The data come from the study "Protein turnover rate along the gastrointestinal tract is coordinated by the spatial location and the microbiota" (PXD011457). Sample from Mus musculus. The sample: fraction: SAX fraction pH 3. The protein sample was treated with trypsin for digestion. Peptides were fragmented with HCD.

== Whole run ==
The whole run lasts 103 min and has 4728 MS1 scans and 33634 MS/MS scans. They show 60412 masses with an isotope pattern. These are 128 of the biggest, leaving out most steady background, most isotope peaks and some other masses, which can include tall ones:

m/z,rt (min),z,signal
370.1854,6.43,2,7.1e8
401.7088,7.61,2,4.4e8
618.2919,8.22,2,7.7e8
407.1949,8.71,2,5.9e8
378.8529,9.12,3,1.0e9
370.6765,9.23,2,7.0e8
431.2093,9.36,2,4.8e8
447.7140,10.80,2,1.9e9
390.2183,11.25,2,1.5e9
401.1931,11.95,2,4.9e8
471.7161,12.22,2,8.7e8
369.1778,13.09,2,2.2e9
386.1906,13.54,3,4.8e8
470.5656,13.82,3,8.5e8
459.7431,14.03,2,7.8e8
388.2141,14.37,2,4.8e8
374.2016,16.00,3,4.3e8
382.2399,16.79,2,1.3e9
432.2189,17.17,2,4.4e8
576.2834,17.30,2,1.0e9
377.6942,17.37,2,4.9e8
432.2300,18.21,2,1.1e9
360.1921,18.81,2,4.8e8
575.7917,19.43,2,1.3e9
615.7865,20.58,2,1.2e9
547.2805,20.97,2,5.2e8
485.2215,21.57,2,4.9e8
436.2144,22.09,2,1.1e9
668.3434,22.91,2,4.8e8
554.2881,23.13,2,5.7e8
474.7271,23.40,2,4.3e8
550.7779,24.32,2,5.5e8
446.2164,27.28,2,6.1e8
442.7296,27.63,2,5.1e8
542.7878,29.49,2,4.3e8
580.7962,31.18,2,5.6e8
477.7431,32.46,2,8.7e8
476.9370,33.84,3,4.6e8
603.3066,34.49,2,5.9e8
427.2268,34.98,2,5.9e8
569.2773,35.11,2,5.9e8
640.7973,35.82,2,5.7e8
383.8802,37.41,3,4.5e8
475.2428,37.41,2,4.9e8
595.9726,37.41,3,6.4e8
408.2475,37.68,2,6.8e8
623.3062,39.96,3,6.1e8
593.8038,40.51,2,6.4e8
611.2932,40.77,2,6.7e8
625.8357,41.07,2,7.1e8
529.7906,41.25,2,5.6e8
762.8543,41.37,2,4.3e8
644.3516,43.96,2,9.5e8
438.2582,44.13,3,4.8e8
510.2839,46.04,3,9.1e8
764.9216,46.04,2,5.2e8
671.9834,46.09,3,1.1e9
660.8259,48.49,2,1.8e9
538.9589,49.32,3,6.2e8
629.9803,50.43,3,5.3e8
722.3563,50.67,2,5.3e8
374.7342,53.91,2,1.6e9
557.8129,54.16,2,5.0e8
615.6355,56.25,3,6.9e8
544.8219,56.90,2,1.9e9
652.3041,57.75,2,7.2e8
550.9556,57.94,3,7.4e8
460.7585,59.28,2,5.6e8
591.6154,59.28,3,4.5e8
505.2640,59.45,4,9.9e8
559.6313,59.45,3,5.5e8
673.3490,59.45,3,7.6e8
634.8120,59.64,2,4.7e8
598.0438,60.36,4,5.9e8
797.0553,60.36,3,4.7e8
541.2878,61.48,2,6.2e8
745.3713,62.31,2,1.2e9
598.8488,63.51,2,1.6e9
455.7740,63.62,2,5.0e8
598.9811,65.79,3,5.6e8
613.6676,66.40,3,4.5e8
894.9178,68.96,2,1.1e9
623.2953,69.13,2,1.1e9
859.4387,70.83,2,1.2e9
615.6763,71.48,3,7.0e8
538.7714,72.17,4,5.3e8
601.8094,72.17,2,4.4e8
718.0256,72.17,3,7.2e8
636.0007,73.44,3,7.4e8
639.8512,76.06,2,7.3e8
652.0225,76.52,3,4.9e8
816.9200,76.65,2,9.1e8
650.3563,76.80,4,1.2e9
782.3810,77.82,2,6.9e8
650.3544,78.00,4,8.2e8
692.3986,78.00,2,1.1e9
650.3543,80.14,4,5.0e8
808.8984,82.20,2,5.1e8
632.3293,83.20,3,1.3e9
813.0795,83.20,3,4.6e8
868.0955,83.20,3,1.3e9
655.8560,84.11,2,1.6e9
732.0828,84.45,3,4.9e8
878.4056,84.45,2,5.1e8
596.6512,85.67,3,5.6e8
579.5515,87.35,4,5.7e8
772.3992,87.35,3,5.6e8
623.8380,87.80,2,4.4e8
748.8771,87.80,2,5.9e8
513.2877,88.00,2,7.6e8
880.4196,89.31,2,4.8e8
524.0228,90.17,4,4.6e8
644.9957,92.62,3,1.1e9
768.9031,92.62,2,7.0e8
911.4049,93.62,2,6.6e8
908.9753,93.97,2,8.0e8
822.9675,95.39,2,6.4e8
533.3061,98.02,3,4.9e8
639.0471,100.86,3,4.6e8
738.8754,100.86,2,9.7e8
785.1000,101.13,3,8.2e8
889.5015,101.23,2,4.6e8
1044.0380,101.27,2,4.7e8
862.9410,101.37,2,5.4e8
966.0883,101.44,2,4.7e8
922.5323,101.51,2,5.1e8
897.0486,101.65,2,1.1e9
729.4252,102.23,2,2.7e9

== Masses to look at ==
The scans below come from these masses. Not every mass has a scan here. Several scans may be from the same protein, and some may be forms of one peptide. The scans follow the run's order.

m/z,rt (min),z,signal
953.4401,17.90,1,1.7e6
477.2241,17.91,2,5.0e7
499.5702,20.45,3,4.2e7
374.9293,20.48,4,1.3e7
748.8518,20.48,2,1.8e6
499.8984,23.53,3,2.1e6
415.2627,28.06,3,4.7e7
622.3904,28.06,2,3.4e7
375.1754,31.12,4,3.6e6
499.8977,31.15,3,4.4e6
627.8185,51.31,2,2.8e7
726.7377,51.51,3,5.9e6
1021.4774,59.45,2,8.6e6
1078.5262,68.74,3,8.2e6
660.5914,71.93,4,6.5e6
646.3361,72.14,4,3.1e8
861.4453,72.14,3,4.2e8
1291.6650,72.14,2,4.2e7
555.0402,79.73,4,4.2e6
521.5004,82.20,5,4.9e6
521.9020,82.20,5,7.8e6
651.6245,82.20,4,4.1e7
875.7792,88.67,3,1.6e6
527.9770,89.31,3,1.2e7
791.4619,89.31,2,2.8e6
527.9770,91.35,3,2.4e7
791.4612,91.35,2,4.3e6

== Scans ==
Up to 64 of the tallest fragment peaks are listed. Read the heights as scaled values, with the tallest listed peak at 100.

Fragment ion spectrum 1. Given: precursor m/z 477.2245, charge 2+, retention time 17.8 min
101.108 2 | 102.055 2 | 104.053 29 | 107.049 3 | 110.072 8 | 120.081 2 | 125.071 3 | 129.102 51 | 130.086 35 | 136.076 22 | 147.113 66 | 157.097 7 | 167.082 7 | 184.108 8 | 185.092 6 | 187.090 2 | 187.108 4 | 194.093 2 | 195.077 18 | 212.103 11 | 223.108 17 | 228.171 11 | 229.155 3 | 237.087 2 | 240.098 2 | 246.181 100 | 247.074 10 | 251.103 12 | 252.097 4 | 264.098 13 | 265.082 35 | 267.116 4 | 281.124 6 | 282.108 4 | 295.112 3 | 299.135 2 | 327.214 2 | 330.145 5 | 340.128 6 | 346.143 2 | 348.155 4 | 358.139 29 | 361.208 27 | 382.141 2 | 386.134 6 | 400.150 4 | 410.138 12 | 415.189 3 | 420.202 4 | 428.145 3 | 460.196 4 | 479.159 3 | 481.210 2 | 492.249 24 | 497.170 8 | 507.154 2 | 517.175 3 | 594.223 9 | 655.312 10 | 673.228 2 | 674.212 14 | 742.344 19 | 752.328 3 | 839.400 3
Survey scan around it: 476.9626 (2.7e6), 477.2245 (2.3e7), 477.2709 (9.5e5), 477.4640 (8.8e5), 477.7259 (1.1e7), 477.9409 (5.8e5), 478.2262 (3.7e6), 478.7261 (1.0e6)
Annotation:
147.11	y1+ +K
246.18	y2+ +V
361.21	y3+ +D
492.25	y4+ +M
655.31	y5+ +Y
742.34	y6+ +S
839.40	y7+ +P
420.20	y7++
212.10	b2+ +NP
299.14	b3+ +S
129.10	y1-H2O+
130.09	y1-NH3+
228.17	y2-H2O+
229.16	y2-NH3+
194.09	b2-H2O+
195.08	b2-NH3+
281.12	b3-H2O+
282.11	b3-NH3+
184.11	a2+
157.10	int PS-CO
167.08	int PS-H2O
185.09	int PS
223.11	int SY-CO
247.07	int MD
251.10	int SY
267.12	int YM-CO
295.11	int YM
330.15	int PSY-H2O
346.14	int MDV
348.16	int PSY
382.14	int SYM
410.14	int YMD
497.17	int SYMD
594.22	int PSYMD
101.11	imm. K
104.05	imm. M
136.08	imm. Y
Plausible peptides:
#1 NPSYMDVK | 0.99
Protein: Microsomal triglyceride transfer protein large subunit (Mttp, O08601)

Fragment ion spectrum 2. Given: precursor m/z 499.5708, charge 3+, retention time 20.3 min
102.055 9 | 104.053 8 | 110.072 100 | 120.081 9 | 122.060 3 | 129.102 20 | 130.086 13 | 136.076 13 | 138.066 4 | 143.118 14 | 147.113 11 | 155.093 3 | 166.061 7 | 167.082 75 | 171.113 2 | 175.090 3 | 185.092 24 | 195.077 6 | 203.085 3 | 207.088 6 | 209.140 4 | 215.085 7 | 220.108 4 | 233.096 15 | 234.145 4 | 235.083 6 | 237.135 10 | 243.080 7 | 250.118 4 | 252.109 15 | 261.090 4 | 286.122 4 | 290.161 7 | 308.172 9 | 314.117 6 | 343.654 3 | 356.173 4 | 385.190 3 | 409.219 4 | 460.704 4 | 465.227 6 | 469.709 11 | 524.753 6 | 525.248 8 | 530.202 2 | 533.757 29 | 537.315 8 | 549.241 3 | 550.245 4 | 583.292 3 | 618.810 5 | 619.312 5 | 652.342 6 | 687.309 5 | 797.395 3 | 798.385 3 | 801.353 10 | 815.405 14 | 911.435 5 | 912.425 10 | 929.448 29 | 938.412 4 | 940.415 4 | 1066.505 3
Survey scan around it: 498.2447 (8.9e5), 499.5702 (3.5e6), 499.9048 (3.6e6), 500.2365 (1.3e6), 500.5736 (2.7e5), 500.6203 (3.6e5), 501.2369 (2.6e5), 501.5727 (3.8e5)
Annotation:
147.11	y1+ +K
234.15	y2+ +S
537.32	y4+ +RF
652.34	y5+ +D
815.41	y6+ +Y
929.45	y7+ +N
465.23	y7++
1066.51	y8+ +H
533.76	y8++
583.29	y9++ +V
618.81	y10++ +A
261.09	b2+ +EM
129.10	y1-H2O+
130.09	y1-NH3+
797.40	y6-H2O+
798.39	y6-NH3+
911.44	y7-H2O+
912.43	y7-NH3+
524.75	y8-H2O++
525.25	y8-NH3++
243.08	b2-H2O+
314.12	b3-H2O+
550.25	b5-H2O+
102.06	a1+
233.10	a2+
143.12	int AV-CO
171.11	int AV
175.09	int MA-CO
203.09	int MA
209.14	int VH-CO
237.14	int VH
252.11	int HN
308.17	int AVH
530.20	int HNYD
549.24	int NYDR
104.05	imm. M
110.07	imm. H
120.08	imm. F
136.08	imm. Y
619.31	y10++ isotope
Plausible peptides:
#1 EMAVHNYDRFSK | 0.99
Protein: Microsomal triglyceride transfer protein large subunit (Mttp, O08601)

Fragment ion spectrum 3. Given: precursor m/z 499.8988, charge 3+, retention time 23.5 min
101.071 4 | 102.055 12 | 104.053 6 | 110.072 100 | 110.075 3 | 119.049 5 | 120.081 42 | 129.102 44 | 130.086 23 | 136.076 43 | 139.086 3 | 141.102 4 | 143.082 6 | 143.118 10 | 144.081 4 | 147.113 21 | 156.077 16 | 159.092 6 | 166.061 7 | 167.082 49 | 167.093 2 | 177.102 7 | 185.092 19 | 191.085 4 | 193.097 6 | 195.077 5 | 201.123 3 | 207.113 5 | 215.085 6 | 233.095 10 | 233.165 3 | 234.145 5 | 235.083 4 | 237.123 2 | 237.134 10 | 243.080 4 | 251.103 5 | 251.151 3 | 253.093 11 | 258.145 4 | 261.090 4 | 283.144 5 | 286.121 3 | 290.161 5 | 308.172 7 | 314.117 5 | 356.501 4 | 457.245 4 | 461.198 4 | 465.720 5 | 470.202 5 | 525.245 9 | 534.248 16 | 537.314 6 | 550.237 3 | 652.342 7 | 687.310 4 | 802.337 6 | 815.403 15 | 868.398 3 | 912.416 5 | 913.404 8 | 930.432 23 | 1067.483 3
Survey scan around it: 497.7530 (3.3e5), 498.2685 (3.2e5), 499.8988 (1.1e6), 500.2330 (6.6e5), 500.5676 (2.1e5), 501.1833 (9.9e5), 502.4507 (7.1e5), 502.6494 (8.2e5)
Relative to scan 2, this peptide measures about 0.98 Da heavier. Shared peaks include that scan's b2+, y1+, y2+, y4+, y5+ and y6+. Moved by the same mass, divided by the ion's charge: that scan's y7+ to 930.43, y7++ to 465.72, y8+ to 1067.48, y8++ to 534.25.
Annotation:
147.11	y1+ +K
234.15	y2+ +S
537.31	y4+ +RF
652.34	y5+ +D
815.40	y6+ +Y
930.43	y7+ +N[+0.9840]
465.72	y7++
1067.48	y8+ +H
534.25	y8++
261.09	b2+ +EM
129.10	y1-H2O+
130.09	y1-NH3+
912.42	y7-H2O+
913.40	y7-NH3+
525.25	y8-H2O++
243.08	b2-H2O+
314.12	b3-H2O+
102.06	a1+
233.10	a2+
237.13	int VH
253.09	int HN[+0.9840]
308.17	int AVH
104.05	imm. M
110.07	imm. H
120.08	imm. F
136.08	imm. Y
Plausible peptides:
#1 EMAVHN[+0.9840]YDRFSK | 0.99
Protein: Microsomal triglyceride transfer protein large subunit (Mttp, O08601)

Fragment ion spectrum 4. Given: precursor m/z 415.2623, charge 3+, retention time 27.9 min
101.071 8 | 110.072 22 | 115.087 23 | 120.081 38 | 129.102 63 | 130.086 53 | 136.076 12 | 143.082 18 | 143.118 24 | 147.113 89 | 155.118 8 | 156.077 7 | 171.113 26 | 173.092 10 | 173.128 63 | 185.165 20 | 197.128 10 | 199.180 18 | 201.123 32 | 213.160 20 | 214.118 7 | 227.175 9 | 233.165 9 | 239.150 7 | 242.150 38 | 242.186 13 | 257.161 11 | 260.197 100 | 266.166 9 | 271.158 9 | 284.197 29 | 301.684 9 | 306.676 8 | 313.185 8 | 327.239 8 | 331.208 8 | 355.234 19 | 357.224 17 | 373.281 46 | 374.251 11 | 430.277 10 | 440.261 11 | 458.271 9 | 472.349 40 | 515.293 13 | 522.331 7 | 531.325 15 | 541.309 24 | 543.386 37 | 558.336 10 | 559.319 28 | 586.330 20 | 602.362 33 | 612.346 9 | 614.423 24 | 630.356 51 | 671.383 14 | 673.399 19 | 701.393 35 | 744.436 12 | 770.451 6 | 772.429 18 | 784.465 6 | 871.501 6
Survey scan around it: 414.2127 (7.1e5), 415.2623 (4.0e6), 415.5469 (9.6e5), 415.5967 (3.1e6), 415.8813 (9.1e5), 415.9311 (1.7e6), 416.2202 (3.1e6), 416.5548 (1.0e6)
Annotation:
147.11	y1+ +K
260.20	y2+ +L
373.28	y3+ +I
472.35	y4+ +V
543.39	y5+ +A
614.42	y6+ +A
522.33	y10++
201.12	b2+ +TV
357.22	b3+ +R
458.27	b4+ +T
559.32	b5+ +T
630.36	b6+ +A
701.39	b7+ +A
772.43	b8+ +A
871.50	b9+ +V
129.10	y1-H2O+
130.09	y1-NH3+
242.19	y2-H2O+
440.26	b4-H2O+
541.31	b5-H2O+
271.16	b5-H2O++
612.35	b6-H2O+
306.68	b6-H2O++
173.13	a2+
430.28	a4+
531.33	a5+
602.36	a6+
673.40	a7+
744.44	a8+
115.09	int AA-CO
143.08	int AA
143.12	int AV-CO
171.11	int AV
173.09	int TA
185.17	int VI-CO
199.18	int IL-CO
213.16	int VI
214.12	int AAA
227.18	int IL
242.15	int AAV
284.20	int AVI
313.19	int AAAV
355.23	int AAVI
Plausible peptides:
#1 TVRTTAAAVILK | 0.99
Protein: Microsomal triglyceride transfer protein large subunit (Mttp, O08601)

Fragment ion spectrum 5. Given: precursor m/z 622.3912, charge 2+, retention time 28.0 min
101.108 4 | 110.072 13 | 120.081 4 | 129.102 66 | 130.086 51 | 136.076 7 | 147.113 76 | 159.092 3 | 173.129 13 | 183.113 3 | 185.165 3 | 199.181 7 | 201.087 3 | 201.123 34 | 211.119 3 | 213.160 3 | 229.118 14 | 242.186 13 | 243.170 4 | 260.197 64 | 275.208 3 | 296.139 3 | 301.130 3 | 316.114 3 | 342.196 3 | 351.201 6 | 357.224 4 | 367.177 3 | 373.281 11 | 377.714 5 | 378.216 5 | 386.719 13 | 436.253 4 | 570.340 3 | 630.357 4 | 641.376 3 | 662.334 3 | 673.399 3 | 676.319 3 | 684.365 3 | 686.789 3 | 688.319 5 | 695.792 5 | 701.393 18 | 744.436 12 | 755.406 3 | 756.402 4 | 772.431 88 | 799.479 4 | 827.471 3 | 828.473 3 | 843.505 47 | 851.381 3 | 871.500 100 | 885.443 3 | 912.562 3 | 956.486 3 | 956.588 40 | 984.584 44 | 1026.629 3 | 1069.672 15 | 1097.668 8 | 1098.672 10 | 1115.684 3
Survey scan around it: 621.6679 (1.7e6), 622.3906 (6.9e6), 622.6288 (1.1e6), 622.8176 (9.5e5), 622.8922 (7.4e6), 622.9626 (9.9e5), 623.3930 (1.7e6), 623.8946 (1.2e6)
The same neutral mass as scan 4, at another charge and at about the same time. Shared peaks include that scan's b3+, b6+, b7+, b8+, b9+, y1+, y2+ and y3+.
Annotation:
147.11	y1+ +K
260.20	y2+ +L
373.28	y3+ +I
201.12	b2+ +TV
357.22	b3+ +R
630.36	b6+ +TTA
701.39	b7+ +A
351.20	b7++
772.43	b8+ +A
386.72	b8++
871.50	b9+ +V
436.25	b9++
984.58	b10+ +I
1097.67	b11+ +L
129.10	y1-H2O+
130.09	y1-NH3+
242.19	y2-H2O+
243.17	y2-NH3+
1026.63	y10-NH3+
183.11	b2-H2O+
684.37	b7-NH3+
342.20	b7-H2O++
755.41	b8-NH3+
377.71	b8-H2O++
173.13	a2+
673.40	a7+
744.44	a8+
843.51	a9+
956.59	a10+
1069.67	a11+
185.17	int VI-CO
213.16	int VI
101.11	imm. K
1098.67	b11+ isotope
Plausible peptides:
#1 TVRTTAAAVILK | 0.99
Protein: Microsomal triglyceride transfer protein large subunit (Mttp, O08601)

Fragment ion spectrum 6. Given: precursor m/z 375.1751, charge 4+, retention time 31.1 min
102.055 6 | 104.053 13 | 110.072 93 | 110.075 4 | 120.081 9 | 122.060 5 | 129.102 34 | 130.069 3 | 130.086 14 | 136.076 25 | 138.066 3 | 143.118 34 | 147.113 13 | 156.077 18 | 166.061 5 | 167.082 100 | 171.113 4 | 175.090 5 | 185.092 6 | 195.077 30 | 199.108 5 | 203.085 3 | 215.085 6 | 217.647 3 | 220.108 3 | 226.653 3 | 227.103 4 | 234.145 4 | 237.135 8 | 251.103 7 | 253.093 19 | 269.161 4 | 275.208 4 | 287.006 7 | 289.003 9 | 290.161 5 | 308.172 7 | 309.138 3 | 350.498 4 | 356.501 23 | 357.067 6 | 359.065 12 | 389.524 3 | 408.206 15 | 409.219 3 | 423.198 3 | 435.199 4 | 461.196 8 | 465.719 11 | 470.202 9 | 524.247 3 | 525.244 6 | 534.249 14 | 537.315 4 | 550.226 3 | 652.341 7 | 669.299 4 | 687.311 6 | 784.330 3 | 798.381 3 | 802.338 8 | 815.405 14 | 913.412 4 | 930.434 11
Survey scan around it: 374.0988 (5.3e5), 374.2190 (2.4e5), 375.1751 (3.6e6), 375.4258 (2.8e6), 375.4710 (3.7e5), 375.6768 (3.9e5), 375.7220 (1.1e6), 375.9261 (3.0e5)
The same neutral mass as scan 3, at another charge, but 8 min later. Recurring here: that scan's y1+, y2+, y4+, y5+, y6+, y7+, y7++ and y8++.
Annotation:
147.11	y1+ +K
234.15	y2+ +S
537.32	y4+ +RF
269.16	y4++
652.34	y5+ +D
815.41	y6+ +Y
408.21	y6++
930.43	y7+ +N[+0.9840]
465.72	y7++
534.25	y8++ +H
356.50	y8+++
389.52	y9+++ +V
129.10	y1-H2O+
130.09	y1-NH3+
798.38	y6-NH3+
913.41	y7-NH3+
525.24	y8-H2O++
102.06	a1+
143.12	int AV-CO
171.11	int AV
175.09	int MA-CO
203.09	int MA
237.14	int VH
253.09	int HN[+0.9840]
308.17	int AVH
423.20	int AVHN[+0.9840]
435.20	int YDR
550.23	int N[+0.9840]YDR
104.05	imm. M
110.07	imm. H
120.08	imm. F
136.08	imm. Y
Plausible peptides:
#1 EMAVHN[+0.9840]YDRFSK | 0.99
Protein: Microsomal triglyceride transfer protein large subunit (Mttp, O08601)

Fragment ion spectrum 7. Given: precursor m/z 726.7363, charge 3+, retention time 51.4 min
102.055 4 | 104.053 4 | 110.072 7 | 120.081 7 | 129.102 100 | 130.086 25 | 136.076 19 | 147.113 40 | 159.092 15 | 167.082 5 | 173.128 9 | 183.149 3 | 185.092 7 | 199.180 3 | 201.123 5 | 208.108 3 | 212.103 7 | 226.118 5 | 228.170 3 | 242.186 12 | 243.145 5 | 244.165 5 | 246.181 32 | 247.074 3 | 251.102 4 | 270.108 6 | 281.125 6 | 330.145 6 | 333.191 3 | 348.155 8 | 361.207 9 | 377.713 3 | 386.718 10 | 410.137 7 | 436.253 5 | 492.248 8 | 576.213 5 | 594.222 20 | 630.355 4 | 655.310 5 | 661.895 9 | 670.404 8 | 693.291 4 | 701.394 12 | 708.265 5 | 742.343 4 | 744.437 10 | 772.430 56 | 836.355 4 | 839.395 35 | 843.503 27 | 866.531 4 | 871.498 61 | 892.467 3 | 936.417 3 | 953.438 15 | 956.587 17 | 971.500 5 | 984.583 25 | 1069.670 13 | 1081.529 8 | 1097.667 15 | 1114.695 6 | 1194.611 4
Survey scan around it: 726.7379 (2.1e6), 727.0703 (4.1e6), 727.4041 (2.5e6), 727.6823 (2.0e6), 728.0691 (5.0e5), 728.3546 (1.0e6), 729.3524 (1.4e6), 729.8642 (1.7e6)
Relative to scan 5, the neutral mass is about 934.42 Da heavier. The peaks in common include that scan's b7+, b8+, b8++, b9+, b9++, b10+, b11+ and y1+. Shifted by that mass: scan 5's y2+ to 1194.61 (y10+ here).
Annotation:
147.11	y1+ +K
246.18	y2+ +V
361.21	y3+ +D
492.25	y4+ +M
655.31	y5+ +Y
742.34	y6+ +S
839.40	y7+ +P
953.44	y8+ +N
1081.53	y9+ +K
1194.61	y10+ +L
201.12	b2+ +TV
630.36	b6+
701.39	b7+ +A
772.43	b8+ +A
386.72	b8++
871.50	b9+ +V
436.25	b9++
984.58	b10+ +I
1097.67	b11+ +L
670.40	b13++ +KN
129.10	y1-H2O+
130.09	y1-NH3+
228.17	y2-H2O+
936.42	y8-NH3+
377.71	b8-H2O++
661.90	b13-NH3++
173.13	a2+
744.44	a8+
843.50	a9+
956.59	a10+
1069.67	a11+
167.08	int PS-H2O
185.09	int PS
212.10	int NP
242.19	int LK
243.15	int KN
247.07	int MD
251.10	int SY
330.15	int PSY-H2O
348.16	int PSY
410.14	int YMD
594.22	int PSYMD
693.29	int PSYMDV
104.05	imm. M
136.08	imm. Y
Plausible peptides:
#1 TVRTTAAAVILKNPSYMDVK | 0.99
Protein: Microsomal triglyceride transfer protein large subunit (Mttp, O08601)

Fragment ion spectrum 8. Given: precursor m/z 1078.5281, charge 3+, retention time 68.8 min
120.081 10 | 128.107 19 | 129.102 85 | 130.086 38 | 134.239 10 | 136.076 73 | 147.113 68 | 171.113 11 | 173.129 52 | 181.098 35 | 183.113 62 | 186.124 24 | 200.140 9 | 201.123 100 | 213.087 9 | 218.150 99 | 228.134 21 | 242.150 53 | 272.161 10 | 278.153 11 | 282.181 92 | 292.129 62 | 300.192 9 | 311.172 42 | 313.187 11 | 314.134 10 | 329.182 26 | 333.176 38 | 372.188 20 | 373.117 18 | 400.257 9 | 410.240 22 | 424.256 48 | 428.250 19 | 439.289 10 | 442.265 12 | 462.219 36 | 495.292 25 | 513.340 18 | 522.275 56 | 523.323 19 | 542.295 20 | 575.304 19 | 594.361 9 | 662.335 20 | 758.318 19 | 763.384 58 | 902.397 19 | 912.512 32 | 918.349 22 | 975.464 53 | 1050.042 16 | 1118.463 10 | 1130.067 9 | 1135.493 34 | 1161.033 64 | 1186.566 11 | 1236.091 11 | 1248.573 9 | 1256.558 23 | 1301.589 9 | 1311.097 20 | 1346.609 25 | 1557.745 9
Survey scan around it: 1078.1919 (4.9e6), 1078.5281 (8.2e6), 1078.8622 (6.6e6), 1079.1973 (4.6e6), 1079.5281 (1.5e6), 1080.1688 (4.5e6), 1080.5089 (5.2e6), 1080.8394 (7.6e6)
Annotation:
147.11	y1+ +K
218.15	y2+ +A
333.18	y3+ +D
462.22	y4+ +E
575.30	y5+ +L
662.34	y6+ +S
763.38	y7+ +T
975.46	y9+ +PD
1135.49	y10+ +C[+57.0215]
1248.57	y11+ +I
1161.03	y20++
1311.10	y23++ +GKD
201.12	b2+ +VT
300.19	b3+ +V
428.25	b5+ +AG
912.51	b10+
129.10	y1-H2O+
130.09	y1-NH3+
200.14	y2-H2O+
1118.46	y10-NH3+
183.11	b2-H2O+
282.18	b3-H2O+
410.24	b5-H2O+
523.32	b6-H2O+
594.36	b7-H2O+
173.13	a2+
400.26	a5+
171.11	int VA
186.12	int GK
213.09	int DP
228.13	int VQ
242.15	int AGL
272.16	int TVA
313.19	int AGLA
314.13	int PDT
329.18	int TVAG
372.19	int AGKD
373.12	int C[+57.0215]PD
Plausible peptides:
#1 VTVAGLAGKDPVQC[+57.0215]SRDVMIC[+57.0215]PDTSLEDAK selected as M+1 | 0.99
Protein: Parkinson disease protein 7 homolog (Park7, Q99LX0)

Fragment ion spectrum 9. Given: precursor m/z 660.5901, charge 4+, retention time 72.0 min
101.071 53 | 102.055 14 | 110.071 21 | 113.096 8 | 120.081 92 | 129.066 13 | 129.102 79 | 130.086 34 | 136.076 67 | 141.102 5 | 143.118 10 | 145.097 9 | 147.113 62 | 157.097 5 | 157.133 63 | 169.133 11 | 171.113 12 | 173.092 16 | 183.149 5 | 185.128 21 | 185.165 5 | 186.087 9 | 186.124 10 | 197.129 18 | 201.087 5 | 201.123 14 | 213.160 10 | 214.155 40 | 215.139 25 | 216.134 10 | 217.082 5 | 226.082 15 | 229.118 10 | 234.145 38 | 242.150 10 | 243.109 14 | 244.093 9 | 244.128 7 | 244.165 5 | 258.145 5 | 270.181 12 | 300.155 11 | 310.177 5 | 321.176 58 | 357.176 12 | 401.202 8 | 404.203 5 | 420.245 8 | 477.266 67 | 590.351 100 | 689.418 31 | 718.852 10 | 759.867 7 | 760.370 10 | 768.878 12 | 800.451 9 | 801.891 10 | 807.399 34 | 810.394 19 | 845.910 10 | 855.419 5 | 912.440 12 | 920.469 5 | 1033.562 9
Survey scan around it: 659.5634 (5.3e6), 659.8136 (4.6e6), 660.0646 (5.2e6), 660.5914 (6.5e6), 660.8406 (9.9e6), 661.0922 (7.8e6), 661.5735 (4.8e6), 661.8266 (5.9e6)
Annotation:
147.11	y1+ +K
234.15	y2+ +S
321.18	y3+ +S
420.25	y4+ +V
477.27	y5+ +G
590.35	y6+ +L
689.42	y7+ +V
129.07	b1+ +[+57.0215]-A
242.15	b2+ +L
357.18	b3+ +D
768.88	b13++
129.10	y1-H2O+
130.09	y1-NH3+
216.13	y2-H2O+
800.45	y8-NH3+
759.87	b13-H2O++
760.37	b13-NH3++
810.39	b14-H2O++
845.91	b15-H2O++
101.07	a1+
214.16	a2+
143.12	int LG-CO
145.10	int TA-CO
157.10	int GV
171.11	int LG
173.09	int TA
185.17	int VL-CO
186.09	int AN
201.12	int LD-CO
213.16	int VL
217.08	int DT
229.12	int LD
243.11	int NQ
244.13	int GVS
270.18	int VLG
102.06	imm. E
120.08	imm. F
Plausible peptides:
#1 [+57.0215]-ALDTC[+57.0215]KIERSGFTTANQVLGVSSK | 0.15
#2 ALDTC[+57.0215]K[+57.0215]IERSGFTTANQVLGVSSK | 0.10
#3 other | 0.75
Too few site-determining ions to place the modification firmly.
Protein: Microsomal triglyceride transfer protein large subunit (Mttp, O08601), if the peptide is right

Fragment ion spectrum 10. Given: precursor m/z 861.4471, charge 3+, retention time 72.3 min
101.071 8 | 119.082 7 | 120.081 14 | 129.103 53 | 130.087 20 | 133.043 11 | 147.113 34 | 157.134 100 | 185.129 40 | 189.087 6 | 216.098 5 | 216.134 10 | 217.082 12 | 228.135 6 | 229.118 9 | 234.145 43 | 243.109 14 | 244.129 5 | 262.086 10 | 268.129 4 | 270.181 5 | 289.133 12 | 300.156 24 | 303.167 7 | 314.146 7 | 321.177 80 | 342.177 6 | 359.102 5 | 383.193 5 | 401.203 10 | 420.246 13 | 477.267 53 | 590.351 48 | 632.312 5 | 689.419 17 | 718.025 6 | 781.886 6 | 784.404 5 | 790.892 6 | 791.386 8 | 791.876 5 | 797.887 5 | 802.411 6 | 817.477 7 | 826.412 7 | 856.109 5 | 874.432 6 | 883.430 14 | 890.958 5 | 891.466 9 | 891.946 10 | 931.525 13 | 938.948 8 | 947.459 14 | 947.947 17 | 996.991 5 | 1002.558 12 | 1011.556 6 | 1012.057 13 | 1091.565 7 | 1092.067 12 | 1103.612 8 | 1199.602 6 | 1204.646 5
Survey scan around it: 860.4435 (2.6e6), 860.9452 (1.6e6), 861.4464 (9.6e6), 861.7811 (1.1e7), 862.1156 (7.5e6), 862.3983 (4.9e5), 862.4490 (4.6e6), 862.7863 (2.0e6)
Annotation:
147.11	y1+ +K
234.15	y2+ +S
321.18	y3+ +S
420.25	y4+ +V
477.27	y5+ +G
590.35	y6+ +L
689.42	y7+ +V
817.48	y8+ +Q
931.53	y9+ +N
1002.56	y10+ +A
1103.61	y11+ +T
1204.65	y12+ +T
890.96	y17++
1011.56	y19++ +KI
1091.57	y20++ +C[+57.0215]
1199.60	y22++ +DT
185.13	b2+ +AL
300.16	b3+ +D
401.20	b4+ +T
802.41	b7+ +C[+57.0215]KI
790.89	b14++
826.41	b15++ +A
883.43	b16++ +N
947.46	b17++ +Q
996.99	b18++ +V
129.10	y1-H2O+
130.09	y1-NH3+
216.13	y2-H2O+
303.17	y3-H2O+
383.19	b4-H2O+
784.40	b7-H2O+
781.89	b14-H2O++
874.43	b16-H2O++
938.95	b17-NH3++
157.13	a2+
189.09	int DT-CO
217.08	int DT
228.14	int QV
229.12	int LD
243.11	int NQ
244.13	int GVS
262.09	int TC[+57.0215]
270.18	int VLG
289.13	int C[+57.0215]K
314.15	int ANQ
342.18	int NQV
101.07	imm. Q
120.08	imm. F
133.04	imm. C(cam)
791.39	b14++ isotope
891.47	y17++ isotope
1012.06	y19++ isotope
1092.07	y20++ isotope
Plausible peptides:
#1 ALDTC[+57.0215]KIERSGFTTANQVLGVSSK | 0.99
Protein: Microsomal triglyceride transfer protein large subunit (Mttp, O08601)

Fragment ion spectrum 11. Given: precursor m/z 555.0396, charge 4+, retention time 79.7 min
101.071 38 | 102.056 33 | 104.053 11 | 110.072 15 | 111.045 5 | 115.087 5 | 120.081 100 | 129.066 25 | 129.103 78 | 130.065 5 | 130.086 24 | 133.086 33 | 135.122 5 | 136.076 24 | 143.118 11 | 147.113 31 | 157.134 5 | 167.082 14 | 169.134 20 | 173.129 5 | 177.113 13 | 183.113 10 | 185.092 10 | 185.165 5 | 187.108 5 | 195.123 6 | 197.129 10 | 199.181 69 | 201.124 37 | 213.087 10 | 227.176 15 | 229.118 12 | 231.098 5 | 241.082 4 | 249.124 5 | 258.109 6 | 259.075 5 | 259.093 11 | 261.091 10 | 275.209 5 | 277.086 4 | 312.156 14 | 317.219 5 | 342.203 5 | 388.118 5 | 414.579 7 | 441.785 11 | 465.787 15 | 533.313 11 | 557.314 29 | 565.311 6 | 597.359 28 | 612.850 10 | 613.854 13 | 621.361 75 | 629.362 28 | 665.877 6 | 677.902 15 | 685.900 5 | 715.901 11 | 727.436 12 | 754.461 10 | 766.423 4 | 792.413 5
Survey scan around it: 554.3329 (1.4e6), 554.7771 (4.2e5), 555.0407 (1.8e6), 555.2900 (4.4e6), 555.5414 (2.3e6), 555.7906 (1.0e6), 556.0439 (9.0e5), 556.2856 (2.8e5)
Annotation:
147.11	y1+ +K
317.22	y3+ +GI
465.79	y8++
621.36	y11++ +PVD
414.58	y11+++
677.90	y12++ +I
727.44	y13++ +V
129.07	b2+ +GA
258.11	b3+ +E
129.10	y1-H2O+
130.09	y1-NH3+
612.85	y11-NH3++
101.07	a2+
312.16	int PVD
102.06	imm. E
104.05	imm. M
Plausible peptides:
#1 GAEEM[+15.9949]ETVIPVDVMRRAGIK | 0.90
Protein: Parkinson disease protein 7 homolog (Park7, Q99LX0)

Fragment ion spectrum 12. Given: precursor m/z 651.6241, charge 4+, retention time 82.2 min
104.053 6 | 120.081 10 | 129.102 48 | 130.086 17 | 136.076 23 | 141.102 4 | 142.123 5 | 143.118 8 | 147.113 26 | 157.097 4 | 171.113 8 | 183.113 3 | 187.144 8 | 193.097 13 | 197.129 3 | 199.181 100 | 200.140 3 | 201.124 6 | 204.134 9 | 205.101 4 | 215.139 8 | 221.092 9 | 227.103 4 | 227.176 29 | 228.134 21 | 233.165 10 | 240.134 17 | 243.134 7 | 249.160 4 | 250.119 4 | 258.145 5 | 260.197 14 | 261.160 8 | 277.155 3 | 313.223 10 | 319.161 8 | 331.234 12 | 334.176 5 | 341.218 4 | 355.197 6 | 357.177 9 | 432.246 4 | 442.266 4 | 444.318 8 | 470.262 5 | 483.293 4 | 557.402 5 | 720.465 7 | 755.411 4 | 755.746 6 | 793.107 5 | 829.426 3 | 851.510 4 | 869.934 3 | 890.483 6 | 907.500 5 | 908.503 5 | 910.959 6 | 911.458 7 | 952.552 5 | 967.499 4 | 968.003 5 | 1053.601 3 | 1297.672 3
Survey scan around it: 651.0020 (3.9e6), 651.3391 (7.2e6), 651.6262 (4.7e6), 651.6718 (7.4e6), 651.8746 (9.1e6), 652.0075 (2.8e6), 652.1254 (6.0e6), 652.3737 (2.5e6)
Annotation:
147.11	y1+ +K
260.20	y2+ +L
331.23	y3+ +A
444.32	y4+ +L
557.40	y5+ +L
720.47	y6+ +Y
851.51	y7+ +M
952.55	y8+ +T
1053.60	y9+ +T
1297.67	y11+ +ED
890.48	y15++
755.41	y20+++
793.11	y21+++ +L
227.18	b2+ +LI
129.10	y1-H2O+
130.09	y1-NH3+
313.22	y3-H2O+
199.18	a2+
143.12	int LG-CO
171.11	int LG
215.14	int LE-CO
227.10	int PE
228.13	int LGG
240.13	int EK-H2O
243.13	int LE
249.16	int YL-CO
258.15	int EK
277.16	int YL
341.22	int ILGG
355.20	int EKP
357.18	int GGLE
483.29	int KPEK
104.05	imm. M
136.08	imm. Y
755.75	y20+++ isotope
Plausible peptides:
#1 LILGGLEKPEKKEDTTMYLLALK | 0.99
Protein: Microsomal triglyceride transfer protein large subunit (Mttp, O08601)

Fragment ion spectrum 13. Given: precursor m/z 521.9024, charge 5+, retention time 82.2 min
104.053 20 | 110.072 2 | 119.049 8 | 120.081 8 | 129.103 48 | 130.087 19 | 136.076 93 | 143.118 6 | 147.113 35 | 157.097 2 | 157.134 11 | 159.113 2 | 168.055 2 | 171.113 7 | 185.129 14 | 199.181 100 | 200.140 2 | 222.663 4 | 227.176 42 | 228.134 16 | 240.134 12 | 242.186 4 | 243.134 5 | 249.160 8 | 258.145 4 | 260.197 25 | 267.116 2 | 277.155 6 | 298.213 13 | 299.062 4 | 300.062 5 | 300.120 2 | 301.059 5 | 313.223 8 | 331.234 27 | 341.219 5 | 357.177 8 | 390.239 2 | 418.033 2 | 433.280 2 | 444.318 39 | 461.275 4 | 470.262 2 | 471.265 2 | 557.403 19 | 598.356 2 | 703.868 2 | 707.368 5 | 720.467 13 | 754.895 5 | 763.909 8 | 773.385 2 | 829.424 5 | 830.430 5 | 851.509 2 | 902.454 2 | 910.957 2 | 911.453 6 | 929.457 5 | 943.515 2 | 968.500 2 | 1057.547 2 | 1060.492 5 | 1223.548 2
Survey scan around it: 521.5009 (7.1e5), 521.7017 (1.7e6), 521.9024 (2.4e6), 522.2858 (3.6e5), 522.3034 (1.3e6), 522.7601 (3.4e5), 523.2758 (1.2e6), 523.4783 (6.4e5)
Annotation:
147.11	y1+ +K
260.20	y2+ +L
331.23	y3+ +A
444.32	y4+ +L
222.66	y4++
557.40	y5+ +L
720.47	y6+ +Y
851.51	y7+ +M
227.18	b2+ +LI
129.10	y1-H2O+
130.09	y1-NH3+
242.19	y2-H2O+
313.22	y3-H2O+
199.18	a2+
143.12	int LG-CO
157.13	int LA-CO
171.11	int LG
185.13	int LA
228.13	int LGG
240.13	int EK-H2O
243.13	int LE
249.16	int YL-CO
258.15	int EK
277.16	int YL
298.21	int LLA
341.22	int ILGG
357.18	int GGLE
390.24	int YLL
461.28	int YLLA
104.05	imm. M
136.08	imm. Y
Plausible peptides:
#1 LILGGLEKPEKKEDTTMYLLALK selected as M+2 | 0.90
Protein: Microsomal triglyceride transfer protein large subunit (Mttp, O08601)

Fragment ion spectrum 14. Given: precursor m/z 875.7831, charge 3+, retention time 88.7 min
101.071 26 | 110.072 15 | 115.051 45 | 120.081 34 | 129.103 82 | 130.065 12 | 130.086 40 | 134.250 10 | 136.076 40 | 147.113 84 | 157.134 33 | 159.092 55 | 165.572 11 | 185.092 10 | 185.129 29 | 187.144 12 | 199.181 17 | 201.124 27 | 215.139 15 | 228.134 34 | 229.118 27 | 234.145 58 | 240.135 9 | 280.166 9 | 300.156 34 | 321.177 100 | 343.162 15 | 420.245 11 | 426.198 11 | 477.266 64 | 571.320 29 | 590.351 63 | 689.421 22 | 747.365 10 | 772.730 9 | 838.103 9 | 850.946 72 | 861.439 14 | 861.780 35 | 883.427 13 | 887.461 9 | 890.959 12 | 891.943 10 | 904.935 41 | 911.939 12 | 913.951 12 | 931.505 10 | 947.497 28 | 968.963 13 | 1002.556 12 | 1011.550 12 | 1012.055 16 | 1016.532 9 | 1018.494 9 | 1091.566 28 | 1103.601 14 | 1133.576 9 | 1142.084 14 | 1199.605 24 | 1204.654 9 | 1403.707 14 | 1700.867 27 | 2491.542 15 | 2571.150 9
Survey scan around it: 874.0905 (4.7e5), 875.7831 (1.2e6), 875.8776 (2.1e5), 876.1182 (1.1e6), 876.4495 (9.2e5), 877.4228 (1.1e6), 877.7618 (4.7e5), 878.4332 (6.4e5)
Against scan 10, the neutral mass is about 43.01 Da heavier. Recurring here: that scan's y7+, y10+, y11+, y12+, y17++, y19++, y20++ and y22++. Moved by the same mass, divided by the ion's charge: scan 10's b2+ to 228.13, b3+ to 343.16, b16++ to 904.94, b17++ to 968.96, b18++ to 1018.49.
Annotation:
147.11	y1+ +K
234.15	y2+ +S
321.18	y3+ +S
420.25	y4+ +V
477.27	y5+ +G
590.35	y6+ +L
689.42	y7+ +V
1002.56	y10+ +ANQ
1103.60	y11+ +T
1204.65	y12+ +T
890.96	y17++
947.50	y18++ +I
1011.55	y19++ +K
1091.57	y20++ +C[+57.0215]
1142.08	y21++ +T
1199.61	y22++ +D
115.05	b1+ +[+43.0058]-A
228.13	b2+ +L
343.16	b3+ +D
904.94	b16++
968.96	b17++ +Q
1018.49	b18++ +V
129.10	y1-H2O+
130.09	y1-NH3+
1133.58	y21-NH3++
426.20	b4-H2O+
201.12	int LD-CO
229.12	int LD
101.07	imm. Q
120.08	imm. F
1012.06	y19++ isotope
Plausible peptides:
#1 [+43.0058]-ALDTC[+57.0215]KIERSGFTTANQVLGVSSK | 0.85
#2 other | 0.15
Protein: Microsomal triglyceride transfer protein large subunit (Mttp, O08601)

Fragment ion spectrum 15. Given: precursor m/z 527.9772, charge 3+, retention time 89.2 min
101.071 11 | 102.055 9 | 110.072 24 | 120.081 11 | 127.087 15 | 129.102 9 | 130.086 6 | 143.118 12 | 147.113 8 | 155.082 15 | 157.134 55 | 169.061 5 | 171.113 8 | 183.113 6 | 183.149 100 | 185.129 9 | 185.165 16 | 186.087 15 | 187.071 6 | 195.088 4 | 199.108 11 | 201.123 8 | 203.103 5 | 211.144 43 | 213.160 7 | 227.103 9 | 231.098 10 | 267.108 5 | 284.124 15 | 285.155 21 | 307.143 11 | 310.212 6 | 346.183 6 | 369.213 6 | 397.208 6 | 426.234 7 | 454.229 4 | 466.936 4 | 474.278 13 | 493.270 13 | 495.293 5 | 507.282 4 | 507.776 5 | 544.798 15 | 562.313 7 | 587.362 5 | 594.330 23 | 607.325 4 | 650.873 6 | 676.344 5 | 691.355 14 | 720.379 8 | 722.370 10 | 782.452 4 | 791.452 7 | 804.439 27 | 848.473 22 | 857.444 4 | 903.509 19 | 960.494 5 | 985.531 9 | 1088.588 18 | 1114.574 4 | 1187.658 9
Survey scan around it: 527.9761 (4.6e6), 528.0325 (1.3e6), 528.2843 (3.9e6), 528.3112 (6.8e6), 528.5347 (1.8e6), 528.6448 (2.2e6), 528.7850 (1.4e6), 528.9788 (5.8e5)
Annotation:
147.11	y1+ +K
307.14	y2+ +C[+57.0215]
562.31	y4+ +RV
691.36	y5+ +E
346.18	y5++
804.44	y6+ +L
903.51	y7+ +V
1088.59	y9+ +GQ
544.80	y9++
1187.66	y10+ +V
594.33	y10++
650.87	y11++ +I
185.13	b2+ +AI
129.10	y1-H2O+
130.09	y1-NH3+
507.28	y8-H2O++
507.78	y8-NH3++
157.13	a2+
285.16	int VGQ
310.21	int PIV
495.29	int PIVGQ
101.07	imm. Q
102.06	imm. E
Plausible peptides:
#1 AIPIVGQVLERVC[+57.0215]K | 0.99
Protein: Microsomal triglyceride transfer protein large subunit (Mttp, O08601)
Further peaks fit a co-eluting peptide: IGPEGLVTEVEHGGFLGNRK (4+), giving b2+ 171.11, b4+ 397.21, b5+ 454.23, y4+ 474.28, y5+ 587.36, y7+ 791.45, y8+ 848.47, y9+ 985.53, y10+ 1114.57

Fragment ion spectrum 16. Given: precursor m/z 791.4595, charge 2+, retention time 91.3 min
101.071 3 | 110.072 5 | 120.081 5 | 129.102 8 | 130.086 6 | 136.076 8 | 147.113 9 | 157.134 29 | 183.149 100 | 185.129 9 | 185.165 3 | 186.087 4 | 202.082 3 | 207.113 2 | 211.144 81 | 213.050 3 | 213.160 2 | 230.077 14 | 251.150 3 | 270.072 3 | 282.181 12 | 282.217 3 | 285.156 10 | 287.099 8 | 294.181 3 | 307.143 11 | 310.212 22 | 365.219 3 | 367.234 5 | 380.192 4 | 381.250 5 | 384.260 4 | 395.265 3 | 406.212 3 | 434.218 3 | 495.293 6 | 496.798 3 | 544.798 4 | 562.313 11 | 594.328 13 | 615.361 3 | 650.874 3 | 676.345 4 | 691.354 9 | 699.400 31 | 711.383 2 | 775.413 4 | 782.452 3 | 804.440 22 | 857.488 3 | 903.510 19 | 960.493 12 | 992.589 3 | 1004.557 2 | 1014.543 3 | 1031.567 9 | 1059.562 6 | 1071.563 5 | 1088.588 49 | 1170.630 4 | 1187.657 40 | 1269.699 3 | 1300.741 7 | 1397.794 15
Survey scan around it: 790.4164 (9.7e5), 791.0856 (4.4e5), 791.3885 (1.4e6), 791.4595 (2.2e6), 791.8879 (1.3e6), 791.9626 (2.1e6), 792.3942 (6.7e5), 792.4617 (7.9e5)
Same neutral mass as scan 15, at another charge, but 2 min later. Shared peaks include scan 15's y5+, y6+, y7+, y9+, y9++, y10+, y10++ and y11++.
Annotation:
147.11	y1+ +K
307.14	y2+ +C[+57.0215]
406.21	y3+ +V
562.31	y4+ +R
691.35	y5+ +E
804.44	y6+ +L
903.51	y7+ +V
1031.57	y8+ +Q
1088.59	y9+ +G
544.80	y9++
1187.66	y10+ +V
594.33	y10++
1300.74	y11+ +I
650.87	y11++
1397.79	y12+ +P
699.40	y12++
185.13	b2+ +AI
282.18	b3+ +P
395.27	b4+ +I
129.10	y1-H2O+
130.09	y1-NH3+
1014.54	y8-NH3+
1071.56	y9-NH3+
1170.63	y10-NH3+
157.13	a2+
782.45	precursor-H2O++
183.15	int IP-CO
185.17	int IV-CO
186.09	int GQ
211.14	int IP
213.16	int IV
285.16	int VGQ
310.21	int PIV
367.23	int PIVG
495.29	int PIVGQ
101.07	imm. Q
Plausible peptides:
#1 AIPIVGQVLERVC[+57.0215]K | 0.99
Protein: Microsomal triglyceride transfer protein large subunit (Mttp, O08601)

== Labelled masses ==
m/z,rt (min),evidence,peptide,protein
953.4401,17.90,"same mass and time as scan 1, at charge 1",NPSYMDVK,Mttp
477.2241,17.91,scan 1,NPSYMDVK,Mttp
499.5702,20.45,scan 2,EMAVHNYDRFSK,Mttp
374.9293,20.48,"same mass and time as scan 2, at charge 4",EMAVHNYDRFSK,Mttp
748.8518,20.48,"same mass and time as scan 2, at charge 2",EMAVHNYDRFSK,Mttp
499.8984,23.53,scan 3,EMAVHN[+0.9840]YDRFSK,Mttp
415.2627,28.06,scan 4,TVRTTAAAVILK,Mttp
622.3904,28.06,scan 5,TVRTTAAAVILK,Mttp
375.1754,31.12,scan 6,EMAVHN[+0.9840]YDRFSK,Mttp
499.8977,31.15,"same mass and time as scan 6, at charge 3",EMAVHN[+0.9840]YDRFSK,Mttp
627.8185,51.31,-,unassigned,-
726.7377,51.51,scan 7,TVRTTAAAVILKNPSYMDVK,Mttp
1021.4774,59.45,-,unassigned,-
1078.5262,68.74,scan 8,VTVAGLAGKDPVQC[+57.0215]SRDVMIC[+57.0215]PDTSLEDAK selected as M+1,Park7
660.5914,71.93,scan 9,[+57.0215]-ALDTC[+57.0215]KIERSGFTTANQVLGVSSK (only a guess),"Mttp, if the peptide is right"
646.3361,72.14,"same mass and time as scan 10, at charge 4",ALDTC[+57.0215]KIERSGFTTANQVLGVSSK,Mttp
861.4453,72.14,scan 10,ALDTC[+57.0215]KIERSGFTTANQVLGVSSK,Mttp
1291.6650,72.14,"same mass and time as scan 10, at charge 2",ALDTC[+57.0215]KIERSGFTTANQVLGVSSK,Mttp
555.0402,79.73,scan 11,GAEEM[+15.9949]ETVIPVDVMRRAGIK,Park7
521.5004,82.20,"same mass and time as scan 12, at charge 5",LILGGLEKPEKKEDTTMYLLALK,Mttp
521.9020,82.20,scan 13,LILGGLEKPEKKEDTTMYLLALK selected as M+2,Mttp
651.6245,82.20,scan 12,LILGGLEKPEKKEDTTMYLLALK,Mttp
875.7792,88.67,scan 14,[+43.0058]-ALDTC[+57.0215]KIERSGFTTANQVLGVSSK,Mttp
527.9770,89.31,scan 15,AIPIVGQVLERVC[+57.0215]K,Mttp
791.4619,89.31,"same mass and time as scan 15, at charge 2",AIPIVGQVLERVC[+57.0215]K,Mttp
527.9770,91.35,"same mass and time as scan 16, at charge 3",AIPIVGQVLERVC[+57.0215]K,Mttp
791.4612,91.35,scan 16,AIPIVGQVLERVC[+57.0215]K,Mttp

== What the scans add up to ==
- Scans 1, 2, 3, 4, 5, 6, 7, 10, 12, 13, 14, 15 and 16: 7 peptides of Microsomal triglyceride transfer protein large subunit (Mttp, O08601). These scans cover residues 190-213, 286-299, 456-478, 538-557 and 598-609 of its 894 residues. Scan 9 may belong here too.
- Scans 8 and 11: 2 peptides of Parkinson disease protein 7 homolog (Park7, Q99LX0). These scans cover residues 13-62 of its 189 residues.